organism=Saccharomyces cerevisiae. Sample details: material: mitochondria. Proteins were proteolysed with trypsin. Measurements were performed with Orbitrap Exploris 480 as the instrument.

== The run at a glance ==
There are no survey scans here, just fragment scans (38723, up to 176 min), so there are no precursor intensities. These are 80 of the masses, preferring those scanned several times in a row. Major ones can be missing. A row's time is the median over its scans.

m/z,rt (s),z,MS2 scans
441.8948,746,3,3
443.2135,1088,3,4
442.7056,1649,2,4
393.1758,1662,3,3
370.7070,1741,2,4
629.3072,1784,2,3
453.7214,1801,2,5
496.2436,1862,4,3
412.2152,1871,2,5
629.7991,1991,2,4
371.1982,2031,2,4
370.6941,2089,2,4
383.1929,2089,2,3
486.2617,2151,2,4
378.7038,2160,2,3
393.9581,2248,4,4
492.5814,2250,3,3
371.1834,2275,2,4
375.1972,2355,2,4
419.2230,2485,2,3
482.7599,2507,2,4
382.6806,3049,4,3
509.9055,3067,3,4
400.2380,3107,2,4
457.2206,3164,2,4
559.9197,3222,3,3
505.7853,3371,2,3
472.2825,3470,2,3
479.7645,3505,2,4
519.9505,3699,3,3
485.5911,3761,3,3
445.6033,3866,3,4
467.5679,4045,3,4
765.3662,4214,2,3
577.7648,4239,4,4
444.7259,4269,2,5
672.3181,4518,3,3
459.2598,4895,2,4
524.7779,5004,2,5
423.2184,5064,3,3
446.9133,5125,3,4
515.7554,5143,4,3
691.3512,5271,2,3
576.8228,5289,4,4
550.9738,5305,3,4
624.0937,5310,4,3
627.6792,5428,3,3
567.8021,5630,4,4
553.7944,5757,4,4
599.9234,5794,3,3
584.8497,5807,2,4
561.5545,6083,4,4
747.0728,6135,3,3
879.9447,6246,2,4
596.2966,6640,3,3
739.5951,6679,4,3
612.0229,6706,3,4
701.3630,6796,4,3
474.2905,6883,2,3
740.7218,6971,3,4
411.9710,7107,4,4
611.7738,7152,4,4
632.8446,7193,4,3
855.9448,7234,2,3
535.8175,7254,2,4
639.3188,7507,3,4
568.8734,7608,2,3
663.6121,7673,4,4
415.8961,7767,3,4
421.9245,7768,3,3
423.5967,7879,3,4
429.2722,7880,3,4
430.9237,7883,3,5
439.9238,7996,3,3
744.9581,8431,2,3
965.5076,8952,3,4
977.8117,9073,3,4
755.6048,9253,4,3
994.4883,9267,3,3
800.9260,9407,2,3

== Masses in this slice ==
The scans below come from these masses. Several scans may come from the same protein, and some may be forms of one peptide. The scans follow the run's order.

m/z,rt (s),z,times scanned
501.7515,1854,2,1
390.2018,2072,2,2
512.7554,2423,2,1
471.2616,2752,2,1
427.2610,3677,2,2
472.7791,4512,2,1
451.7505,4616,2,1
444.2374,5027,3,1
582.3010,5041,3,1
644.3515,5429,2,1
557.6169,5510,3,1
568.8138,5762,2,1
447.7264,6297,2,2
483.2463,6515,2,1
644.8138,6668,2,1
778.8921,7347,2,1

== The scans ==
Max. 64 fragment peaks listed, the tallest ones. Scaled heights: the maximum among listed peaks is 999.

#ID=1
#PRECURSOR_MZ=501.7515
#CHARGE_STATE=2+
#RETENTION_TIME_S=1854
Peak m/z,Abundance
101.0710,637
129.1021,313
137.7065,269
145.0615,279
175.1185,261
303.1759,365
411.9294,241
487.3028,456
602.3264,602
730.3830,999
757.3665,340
Peptide: GSQQDALQR (0.99)
Protein: Mitochondrial distribution and morphology protein 31 (MDM31, P38880)
Peak labels: 101.07 is immonium Q; 145.06 is b2+; 175.12 is y1+; 303.18 is y2+; 487.30 is y4+; 602.33 is y5+; 730.38 is y6+

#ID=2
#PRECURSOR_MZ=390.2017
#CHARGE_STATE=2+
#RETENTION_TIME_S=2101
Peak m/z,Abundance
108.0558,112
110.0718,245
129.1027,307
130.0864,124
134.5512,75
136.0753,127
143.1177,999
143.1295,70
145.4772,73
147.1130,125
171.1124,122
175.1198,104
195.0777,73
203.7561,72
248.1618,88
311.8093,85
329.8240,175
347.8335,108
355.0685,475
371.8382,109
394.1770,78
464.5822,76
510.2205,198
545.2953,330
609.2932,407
Peptide: GIVDM[Oxidation]TK (0.98)
Protein: Mitochondrial protein PET191 (PET191, Q02772)
Peak labels: 129.10 is y1-H2O+; 130.09 is y1-NH3+; 143.12 is a2+; 147.11 is y1+; 171.11 is b2+; 248.16 is y2+; 510.22 is y4+; 545.30 is y5-CH4SO+; 609.29 is y5+

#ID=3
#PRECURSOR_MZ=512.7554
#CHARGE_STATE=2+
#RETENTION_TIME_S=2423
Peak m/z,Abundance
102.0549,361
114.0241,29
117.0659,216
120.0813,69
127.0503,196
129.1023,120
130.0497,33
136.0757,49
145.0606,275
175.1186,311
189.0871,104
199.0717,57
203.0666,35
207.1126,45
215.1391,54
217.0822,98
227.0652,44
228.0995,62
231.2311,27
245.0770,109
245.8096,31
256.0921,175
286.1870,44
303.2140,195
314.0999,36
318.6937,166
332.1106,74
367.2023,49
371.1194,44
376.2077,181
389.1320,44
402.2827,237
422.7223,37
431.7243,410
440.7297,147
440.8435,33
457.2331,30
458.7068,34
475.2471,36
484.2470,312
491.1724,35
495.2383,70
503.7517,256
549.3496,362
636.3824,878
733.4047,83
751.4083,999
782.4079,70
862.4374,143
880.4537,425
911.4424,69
Peptide: GSEDSFVKR (0.99)
Protein: F(1)-ATPase inhibitor IF(1), mitochondrial (INH1, P01097)
Peak labels: 102.05 is immonium E; 117.07 is a2+; 120.08 is immonium F; 127.05 is b2-H2O+; 145.06 is b2+; 175.12 is y1+; 189.09 is int. SE-CO; 199.07 is int. SE-H2O; 203.07 is int. DS; 217.08 is int. SE; 227.07 is int. ED-H2O; 245.08 is int. ED; 256.09 is b3-H2O+; 286.19 is y2-NH3+; 303.21 is y2+; 314.10 is int. SED-H2O; 318.69 is y5++; 332.11 is int. SED; 367.20 is y6-H2O++; 371.12 is b4-H2O+; 376.21 is y6++; 389.13 is b4+; 402.28 is y3+; 431.72 is y7-H2O++; 440.73 is y7++; 484.25 is y8++; 503.75 is precursor-H2O++; 549.35 is y4+; 636.38 is y5+; 733.40 is y6-H2O+; 751.41 is y6+; 862.44 is y7-H2O+; 880.45 is y7+

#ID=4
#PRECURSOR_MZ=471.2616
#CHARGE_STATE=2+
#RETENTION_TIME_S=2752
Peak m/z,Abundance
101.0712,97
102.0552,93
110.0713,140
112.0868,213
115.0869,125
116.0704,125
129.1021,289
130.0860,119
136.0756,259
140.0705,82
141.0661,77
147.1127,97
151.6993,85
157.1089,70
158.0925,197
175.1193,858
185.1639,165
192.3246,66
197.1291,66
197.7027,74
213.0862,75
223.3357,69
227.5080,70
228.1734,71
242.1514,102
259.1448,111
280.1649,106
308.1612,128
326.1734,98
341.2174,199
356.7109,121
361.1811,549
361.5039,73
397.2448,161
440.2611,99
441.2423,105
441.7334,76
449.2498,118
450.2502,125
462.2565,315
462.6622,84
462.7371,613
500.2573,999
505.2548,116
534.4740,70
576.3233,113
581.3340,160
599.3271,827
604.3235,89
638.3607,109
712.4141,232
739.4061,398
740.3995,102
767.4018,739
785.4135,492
Peptide: [Gln->pyro-Glu]-QTLVRGER (0.99)
Protein: ATP synthase subunit alpha, mitochondrial (ATP1, P07251)
Peak labels: 101.07 is immonium Q; 102.06 is immonium E; 112.09 is immonium R-NH3; 157.11 is y1-H2O+; 158.09 is y1-NH3+; 175.12 is y1+; 213.09 is b2+; 259.14 is y4++; 308.16 is b3-H2O+; 326.17 is b3+; 356.71 is y6-NH3++; 361.18 is y3+; 462.26 is precursor-H2O++; 500.26 is y4-NH3+; 581.33 is b5+; 599.33 is y5-NH3+; 638.36 is b6+; 712.41 is y6-NH3+; 739.41 is a7+; 767.40 is b7+

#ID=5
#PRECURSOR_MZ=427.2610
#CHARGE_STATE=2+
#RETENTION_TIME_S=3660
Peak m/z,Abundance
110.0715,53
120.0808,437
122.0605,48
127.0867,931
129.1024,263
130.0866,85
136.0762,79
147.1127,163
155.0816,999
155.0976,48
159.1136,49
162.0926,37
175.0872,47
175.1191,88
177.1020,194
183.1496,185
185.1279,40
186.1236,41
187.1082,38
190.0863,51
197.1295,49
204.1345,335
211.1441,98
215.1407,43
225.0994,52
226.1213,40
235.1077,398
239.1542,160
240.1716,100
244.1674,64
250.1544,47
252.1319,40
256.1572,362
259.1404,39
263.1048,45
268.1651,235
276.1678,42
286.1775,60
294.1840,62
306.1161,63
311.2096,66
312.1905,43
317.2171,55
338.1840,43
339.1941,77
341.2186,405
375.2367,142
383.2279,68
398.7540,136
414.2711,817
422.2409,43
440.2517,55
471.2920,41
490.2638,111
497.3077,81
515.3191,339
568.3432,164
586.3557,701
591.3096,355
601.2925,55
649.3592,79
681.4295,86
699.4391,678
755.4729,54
Peptide: GPLATPIGK (0.99)
Protein: Isocitrate dehydrogenase [NAD] subunit 2, mitochondrial (IDH2, P28241)
Peak labels: 127.09 is a2+; 129.10 is y1-H2O+; 130.09 is y1-NH3+; 147.11 is y1+; 155.08 is b2+; 183.15 is int. PL-CO; 185.13 is int. LA; 186.12 is y2-H2O+; 187.11 is y2-NH3+; 204.13 is y2+; 211.14 is int. PL; 240.17 is a3+; 250.15 is b3-H2O+; 268.17 is b3+; 286.18 is int. LAT; 312.19 is int. TPI; 317.22 is y3+; 341.22 is y7-H2O++; 383.23 is int. PLAT; 398.75 is y8++; 414.27 is y4+; 422.24 is b5-H2O+; 440.25 is b5+; 497.31 is y5-H2O+; 515.32 is y5+; 568.34 is y6-H2O+; 586.36 is y6+; 681.43 is y7-H2O+; 699.44 is y7+

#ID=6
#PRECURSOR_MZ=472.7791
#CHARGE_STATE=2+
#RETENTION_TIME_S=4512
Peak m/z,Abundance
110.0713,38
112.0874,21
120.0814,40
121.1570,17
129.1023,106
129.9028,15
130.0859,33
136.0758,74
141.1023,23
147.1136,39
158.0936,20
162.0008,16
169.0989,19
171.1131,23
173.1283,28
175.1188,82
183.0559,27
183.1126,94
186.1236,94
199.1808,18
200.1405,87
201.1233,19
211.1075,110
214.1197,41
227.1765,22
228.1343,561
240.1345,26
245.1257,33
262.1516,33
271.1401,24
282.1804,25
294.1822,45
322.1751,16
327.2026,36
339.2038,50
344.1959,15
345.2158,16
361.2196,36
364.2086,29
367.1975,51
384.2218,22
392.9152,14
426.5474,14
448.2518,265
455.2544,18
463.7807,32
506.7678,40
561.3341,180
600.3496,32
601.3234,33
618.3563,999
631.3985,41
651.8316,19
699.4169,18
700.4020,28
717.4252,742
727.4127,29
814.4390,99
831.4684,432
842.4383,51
Peptide: INVGLSVSR (0.99)
Protein: ATP synthase subunit alpha, mitochondrial (ATP1, P07251)
Peak labels: 112.09 is immonium R-NH3; 158.09 is y1-NH3+; 171.11 is int. GL; 173.13 is int. LS-CO; 175.12 is y1+; 183.11 is int. LS-H2O; 186.12 is int. NV-CO; 200.14 is a2+; 201.12 is int. LS; 211.11 is b2-NH3+; 214.12 is int. NV; 228.13 is b2+; 245.13 is y2-NH3+; 262.15 is y2+; 271.14 is int. NVG; 327.20 is b3+; 344.20 is y3-NH3+; 361.22 is y3+; 367.20 is b4-NH3+; 384.22 is b4+; 448.25 is y4+; 561.33 is y5+; 600.35 is y6-H2O+; 618.36 is y6+; 699.42 is y7-H2O+; 700.40 is y7-NH3+; 717.43 is y7+; 814.44 is y8-NH3+; 831.47 is y8+

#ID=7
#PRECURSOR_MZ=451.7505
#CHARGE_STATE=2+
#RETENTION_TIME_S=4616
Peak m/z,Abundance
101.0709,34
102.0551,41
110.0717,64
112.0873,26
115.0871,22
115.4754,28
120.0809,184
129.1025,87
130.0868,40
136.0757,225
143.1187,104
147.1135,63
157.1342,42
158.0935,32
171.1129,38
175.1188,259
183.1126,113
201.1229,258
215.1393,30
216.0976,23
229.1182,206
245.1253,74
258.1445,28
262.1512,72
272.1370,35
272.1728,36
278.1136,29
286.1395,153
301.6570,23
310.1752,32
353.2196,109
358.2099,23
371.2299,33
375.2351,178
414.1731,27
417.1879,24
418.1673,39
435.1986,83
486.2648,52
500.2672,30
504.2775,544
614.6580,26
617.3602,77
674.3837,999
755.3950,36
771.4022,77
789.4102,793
Peptide: LDGLSLER (0.99)
Protein: U3 small nucleolar RNA-associated protein 25 (UTP25, P40498)
Peak labels: 102.06 is immonium E; 112.09 is immonium R-NH3; 143.12 is int. GL-CO; 158.09 is y1-NH3+; 171.11 is int. GL; 175.12 is y1+; 201.12 is a2+; 229.12 is b2+; 258.14 is a3+; 286.14 is b3+; 371.23 is int. GLSL; 486.26 is y4-H2O+; 504.28 is y4+; 617.36 is y5+; 674.38 is y6+; 771.40 is y7-H2O+; 789.41 is y7+

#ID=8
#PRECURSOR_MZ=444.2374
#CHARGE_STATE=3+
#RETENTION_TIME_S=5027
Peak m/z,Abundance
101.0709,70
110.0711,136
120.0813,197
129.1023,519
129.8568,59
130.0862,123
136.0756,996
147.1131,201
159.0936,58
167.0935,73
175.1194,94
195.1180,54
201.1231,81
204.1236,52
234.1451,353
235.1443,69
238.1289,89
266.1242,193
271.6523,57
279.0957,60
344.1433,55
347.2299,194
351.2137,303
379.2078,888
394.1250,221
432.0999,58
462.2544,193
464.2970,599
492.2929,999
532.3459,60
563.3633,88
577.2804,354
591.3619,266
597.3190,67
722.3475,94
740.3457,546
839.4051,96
Peptide: H[Carbamidomethyl]ALIVYDDLSK (0.45); else [Carbamidomethyl]-HALIVYDDLSK (0.30)
Same sequence; the site is what is uncertain.
Protein: ATP synthase subunit alpha, mitochondrial (ATP1, P07251), if the peptide is right
Peak labels (top candidate): 110.07 is immonium H; 129.10 is y1-H2O+; 130.09 is y1-NH3+; 136.08 is immonium Y; 147.11 is y1+; 167.09 is a1+; 201.12 is int. LS; 234.15 is y2+; 238.13 is a2+; 266.12 is b2+; 279.10 is int. YD; 344.14 is int. DDL; 347.23 is y3+; 351.21 is a3+; 379.21 is b3+; 394.13 is int. YDD; 462.25 is y4+; 464.30 is a4+; 492.29 is b4+; 563.36 is a5+; 577.28 is y5+; 591.36 is b5+; 740.35 is y6+; 839.41 is y7+

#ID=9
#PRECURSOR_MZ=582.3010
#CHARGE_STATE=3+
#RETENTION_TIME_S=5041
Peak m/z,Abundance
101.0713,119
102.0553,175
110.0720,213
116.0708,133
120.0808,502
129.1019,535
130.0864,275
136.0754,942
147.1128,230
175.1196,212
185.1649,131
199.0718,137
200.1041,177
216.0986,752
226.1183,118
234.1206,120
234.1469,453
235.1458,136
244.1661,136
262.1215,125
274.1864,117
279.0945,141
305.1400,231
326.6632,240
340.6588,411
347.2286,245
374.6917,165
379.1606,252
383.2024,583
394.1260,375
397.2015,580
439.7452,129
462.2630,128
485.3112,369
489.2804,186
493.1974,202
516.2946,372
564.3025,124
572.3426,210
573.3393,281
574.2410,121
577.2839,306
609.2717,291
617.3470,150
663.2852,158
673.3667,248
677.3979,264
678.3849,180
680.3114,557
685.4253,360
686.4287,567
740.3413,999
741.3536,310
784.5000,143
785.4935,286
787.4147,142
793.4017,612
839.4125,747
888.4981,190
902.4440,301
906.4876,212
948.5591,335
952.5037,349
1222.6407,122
Peptide: DNGK[Carbamidomethyl]HALIVYDDLSK (0.35); else [Carbamidomethyl]-DNGKHALIVYDDLSK (0.20); else DNGKH[Carbamidomethyl]ALIVYDDLSK (0.15)
Same sequence; the site is what is uncertain.
Protein: ATP synthase subunit alpha, mitochondrial (ATP1, P07251), if the peptide is right
Peak labels (top candidate): 110.07 is immonium H; 129.10 is y1-H2O+; 130.09 is y1-NH3+; 136.08 is immonium Y; 147.11 is y1+; 234.15 is y2+; 305.14 is b5++; 340.66 is b6++; 347.23 is y3+; 394.13 is int. YDD; 397.20 is b7++; 462.26 is y4+; 577.28 is y5+; 609.27 is b5+; 663.29 is b6-NH3+; 680.31 is b6+; 740.34 is y6+; 793.40 is b7+; 839.41 is y7+; 906.49 is b8+; 952.50 is y8+

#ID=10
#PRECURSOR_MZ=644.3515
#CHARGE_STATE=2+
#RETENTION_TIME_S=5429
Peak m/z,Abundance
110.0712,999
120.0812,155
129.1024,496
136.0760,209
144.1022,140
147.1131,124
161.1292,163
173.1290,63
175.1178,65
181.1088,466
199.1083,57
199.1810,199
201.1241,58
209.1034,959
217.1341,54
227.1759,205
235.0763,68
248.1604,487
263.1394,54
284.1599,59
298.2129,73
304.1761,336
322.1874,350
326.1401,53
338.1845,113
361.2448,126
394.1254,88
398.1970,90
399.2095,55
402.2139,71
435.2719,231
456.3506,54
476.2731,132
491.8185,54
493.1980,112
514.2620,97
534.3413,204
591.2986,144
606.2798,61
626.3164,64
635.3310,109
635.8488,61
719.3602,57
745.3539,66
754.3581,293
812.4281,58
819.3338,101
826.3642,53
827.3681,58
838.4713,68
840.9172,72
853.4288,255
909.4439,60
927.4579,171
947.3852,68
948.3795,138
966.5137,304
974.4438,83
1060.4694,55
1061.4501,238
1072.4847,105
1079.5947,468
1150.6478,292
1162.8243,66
Peptide: not identified

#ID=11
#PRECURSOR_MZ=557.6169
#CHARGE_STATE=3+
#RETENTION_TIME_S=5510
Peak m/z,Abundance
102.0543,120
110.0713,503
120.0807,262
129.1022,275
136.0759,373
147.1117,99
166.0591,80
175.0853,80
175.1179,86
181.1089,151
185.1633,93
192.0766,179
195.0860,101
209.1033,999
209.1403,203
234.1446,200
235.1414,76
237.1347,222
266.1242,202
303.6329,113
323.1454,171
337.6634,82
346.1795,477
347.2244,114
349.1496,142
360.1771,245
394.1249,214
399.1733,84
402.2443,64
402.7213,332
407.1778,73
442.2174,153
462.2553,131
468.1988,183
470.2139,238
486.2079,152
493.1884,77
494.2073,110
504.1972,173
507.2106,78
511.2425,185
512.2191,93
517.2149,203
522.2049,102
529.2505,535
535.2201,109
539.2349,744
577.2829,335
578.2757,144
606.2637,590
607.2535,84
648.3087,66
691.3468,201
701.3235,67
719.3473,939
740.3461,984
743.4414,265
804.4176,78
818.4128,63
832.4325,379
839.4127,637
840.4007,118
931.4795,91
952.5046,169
Peptide: DN[Ammonia-loss]GKHALIVYDDLSK (0.70)
Protein: ATP synthase subunit alpha, mitochondrial (ATP1, P07251), if the peptide is right
Peak labels: 110.07 is immonium H; 129.10 is y1-H2O+; 136.08 is immonium Y; 147.11 is y1+; 181.11 is int. HA-CO; 209.10 is int. HA; 234.14 is y2+; 303.63 is b6++; 347.22 is y3+; 360.18 is b7++; 394.12 is int. YDD; 462.26 is y4+; 507.21 is int. YDDL; 517.21 is b5-H2O+; 535.22 is b5+; 577.28 is y5+; 606.26 is b6+; 691.35 is a7+; 719.35 is b7+; 740.35 is y6+; 832.43 is b8+; 839.41 is y7+; 952.50 is y8+

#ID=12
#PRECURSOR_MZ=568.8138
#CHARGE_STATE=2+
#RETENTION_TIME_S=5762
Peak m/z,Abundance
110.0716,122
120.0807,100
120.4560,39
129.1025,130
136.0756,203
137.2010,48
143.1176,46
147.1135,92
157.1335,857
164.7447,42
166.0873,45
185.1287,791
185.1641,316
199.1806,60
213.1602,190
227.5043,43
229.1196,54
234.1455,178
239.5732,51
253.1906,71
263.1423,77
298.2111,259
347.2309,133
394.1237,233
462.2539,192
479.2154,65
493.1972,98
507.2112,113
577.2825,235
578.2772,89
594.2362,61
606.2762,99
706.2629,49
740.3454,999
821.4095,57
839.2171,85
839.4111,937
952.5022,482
Peptide: ALIVYDDLSK (0.99)
Protein: ATP synthase subunit alpha, mitochondrial (ATP1, P07251)
Peak labels: 129.10 is y1-H2O+; 136.08 is immonium Y; 147.11 is y1+; 157.13 is a2+; 185.13 is b2+; 185.16 is int. IV-CO; 213.16 is int. IV; 229.12 is int. DL; 234.15 is y2+; 298.21 is b3+; 347.23 is y3+; 394.12 is int. YDD; 462.25 is y4+; 507.21 is int. YDDL; 577.28 is y5+; 740.35 is y6+; 821.41 is y7-H2O+; 839.41 is y7+; 952.50 is y8+

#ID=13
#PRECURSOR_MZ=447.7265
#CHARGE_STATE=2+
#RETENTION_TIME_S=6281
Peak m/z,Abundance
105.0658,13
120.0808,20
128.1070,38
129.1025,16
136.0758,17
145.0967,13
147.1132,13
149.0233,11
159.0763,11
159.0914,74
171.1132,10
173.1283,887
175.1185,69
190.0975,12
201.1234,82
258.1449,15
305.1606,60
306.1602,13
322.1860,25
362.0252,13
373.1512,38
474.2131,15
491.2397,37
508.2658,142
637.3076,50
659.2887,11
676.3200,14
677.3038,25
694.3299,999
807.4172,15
Peptide: SIGEWFR (0.99)
Protein: ATP synthase subunit alpha, mitochondrial (ATP1, P07251)
Peak labels: 120.08 is immonium F; 159.09 is immonium W; 171.11 is int. IG; 173.13 is a2+; 175.12 is y1+; 201.12 is b2+; 258.14 is b3+; 305.16 is y2-NH3+; 322.19 is y2+; 373.15 is int. GEW; 491.24 is y3-NH3+; 508.27 is y3+; 637.31 is y4+; 676.32 is y5-H2O+; 677.30 is y5-NH3+; 694.33 is y5+; 807.42 is y6+

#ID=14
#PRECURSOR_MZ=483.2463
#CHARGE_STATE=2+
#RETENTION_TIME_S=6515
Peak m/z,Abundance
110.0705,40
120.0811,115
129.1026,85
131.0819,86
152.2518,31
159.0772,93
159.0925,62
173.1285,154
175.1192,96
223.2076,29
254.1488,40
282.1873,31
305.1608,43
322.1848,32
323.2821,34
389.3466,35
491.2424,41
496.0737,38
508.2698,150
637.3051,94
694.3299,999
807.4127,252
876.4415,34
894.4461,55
Against scan 13, this peptide measures about 71.04 Da heavier. Shared peaks include that scan's y1+, y2+, y3+, y4+, y5+ and y6+.
Peptide: ASIGEWFR (0.99)
Protein: ATP synthase subunit alpha, mitochondrial (ATP1, P07251)
Peak labels: 120.08 is immonium F; 131.08 is a2+; 159.08 is b2+; 159.09 is immonium W; 175.12 is y1+; 254.15 is b3-H2O+; 305.16 is y2-NH3+; 322.18 is y2+; 491.24 is y3-NH3+; 508.27 is y3+; 637.31 is y4+; 694.33 is y5+; 807.41 is y6+; 876.44 is y7-H2O+; 894.45 is y7+

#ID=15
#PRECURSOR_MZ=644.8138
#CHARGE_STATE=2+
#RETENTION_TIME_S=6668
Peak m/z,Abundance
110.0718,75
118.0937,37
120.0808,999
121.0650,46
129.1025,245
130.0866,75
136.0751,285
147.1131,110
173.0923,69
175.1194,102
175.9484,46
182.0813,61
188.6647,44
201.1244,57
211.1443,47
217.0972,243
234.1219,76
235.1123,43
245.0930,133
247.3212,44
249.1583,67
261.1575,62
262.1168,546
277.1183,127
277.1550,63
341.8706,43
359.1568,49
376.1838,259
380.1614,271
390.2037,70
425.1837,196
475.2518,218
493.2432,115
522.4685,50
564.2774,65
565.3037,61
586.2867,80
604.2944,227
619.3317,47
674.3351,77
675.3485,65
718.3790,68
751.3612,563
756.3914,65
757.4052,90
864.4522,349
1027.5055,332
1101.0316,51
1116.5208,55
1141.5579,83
Peptide: FNYLFEVNDK (0.99)
Protein: Mitochondrial import inner membrane translocase subunit TIM16 (PAM16, P42949)
Peak labels: 120.08 is immonium F; 129.10 is y1-H2O+; 130.09 is y1-NH3+; 136.08 is immonium Y; 147.11 is y1+; 234.12 is a2+; 245.09 is b2-NH3+; 249.16 is int. YL-CO; 262.12 is b2+; 277.12 is int. FE; 277.16 is int. YL; 359.16 is y3-NH3+; 376.18 is y3+; 390.20 is int. LFE; 425.18 is b3+; 475.25 is y4+; 586.29 is y5-H2O+; 604.29 is y5+; 751.36 is y6+; 864.45 is y7+; 1141.56 is y9+

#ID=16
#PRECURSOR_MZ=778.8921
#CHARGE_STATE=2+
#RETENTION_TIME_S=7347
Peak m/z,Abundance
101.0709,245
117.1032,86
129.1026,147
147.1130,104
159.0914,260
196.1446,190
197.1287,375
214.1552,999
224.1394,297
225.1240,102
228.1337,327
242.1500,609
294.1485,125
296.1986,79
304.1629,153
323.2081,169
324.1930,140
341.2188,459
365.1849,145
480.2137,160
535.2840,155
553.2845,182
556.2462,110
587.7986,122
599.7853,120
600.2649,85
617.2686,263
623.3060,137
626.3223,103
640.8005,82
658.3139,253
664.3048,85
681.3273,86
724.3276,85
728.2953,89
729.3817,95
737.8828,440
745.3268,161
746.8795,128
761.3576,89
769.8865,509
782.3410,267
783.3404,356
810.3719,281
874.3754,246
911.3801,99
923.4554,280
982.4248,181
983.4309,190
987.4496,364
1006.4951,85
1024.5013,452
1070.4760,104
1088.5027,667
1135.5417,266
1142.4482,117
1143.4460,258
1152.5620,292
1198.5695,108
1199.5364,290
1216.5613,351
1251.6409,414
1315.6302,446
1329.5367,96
Peptide: QLVQTLEQHDAM[Oxidation]K (0.99)
Protein: ATP synthase subunit alpha, mitochondrial (ATP1, P07251)
Peak labels: 101.07 is a1+; 129.10 is y1-H2O+; 147.11 is y1+; 214.16 is a2+; 224.14 is b2-H2O+; 225.12 is b2-NH3+; 228.13 is int. VQ; 242.15 is b2+; 294.15 is y2+; 323.21 is b3-H2O+; 324.19 is b3-NH3+; 341.22 is b3+; 365.18 is y3+; 480.21 is y4+; 587.80 is b10-H2O++; 599.79 is y10-H2O++; 600.26 is y10-NH3++; 617.27 is y5+; 623.31 is b11-H2O++; 626.32 is y11-CH4SO++; 658.31 is y11++; 681.33 is y6-CH4SO+; 728.30 is y6-NH3+; 745.33 is y6+; 769.89 is precursor-H2O++; 810.37 is y7-CH4SO+; 874.38 is y7+; 923.46 is y8-CH4SO+; 987.45 is y8+; 1024.50 is y9-CH4SO+; 1088.50 is y9+; 1152.56 is y10-CH4SO+; 1199.54 is y10-NH3+; 1216.56 is y10+; 1315.63 is y11+

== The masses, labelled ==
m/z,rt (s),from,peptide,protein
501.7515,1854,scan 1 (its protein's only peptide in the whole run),GSQQDALQR,MDM31 (rests on one peptide)
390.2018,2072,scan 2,GIVDM[Oxidation]TK,PET191
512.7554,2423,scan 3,GSEDSFVKR,INH1
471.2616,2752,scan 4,[Gln->pyro-Glu]-QTLVRGER,ATP1
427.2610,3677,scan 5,GPLATPIGK,IDH2
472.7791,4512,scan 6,INVGLSVSR,ATP1
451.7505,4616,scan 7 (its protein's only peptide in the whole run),LDGLSLER,UTP25 (rests on one peptide)
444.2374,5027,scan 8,H[Carbamidomethyl]ALIVYDDLSK (only a guess),"ATP1, if the peptide is right"
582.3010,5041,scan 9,DNGK[Carbamidomethyl]HALIVYDDLSK (only a guess),"ATP1, if the peptide is right"
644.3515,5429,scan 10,unassigned,-
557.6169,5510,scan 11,DN[Ammonia-loss]GKHALIVYDDLSK (uncertain),"ATP1, if the peptide is right"
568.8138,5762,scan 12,ALIVYDDLSK,ATP1
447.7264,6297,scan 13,SIGEWFR,ATP1
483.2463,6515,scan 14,ASIGEWFR,ATP1
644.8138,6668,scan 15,FNYLFEVNDK,PAM16
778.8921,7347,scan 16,QLVQTLEQHDAM[Oxidation]K,ATP1

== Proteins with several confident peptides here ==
- Scans 4, 6, 12, 13, 14 and 16: 6 peptides of ATP synthase subunit alpha, mitochondrial (ATP1, P07251). These scans cover residues 252-264, 288-295, 301-310, 402-410 and 453-460 of its 545 residues. Scans 8, 9 and 11 may belong here too.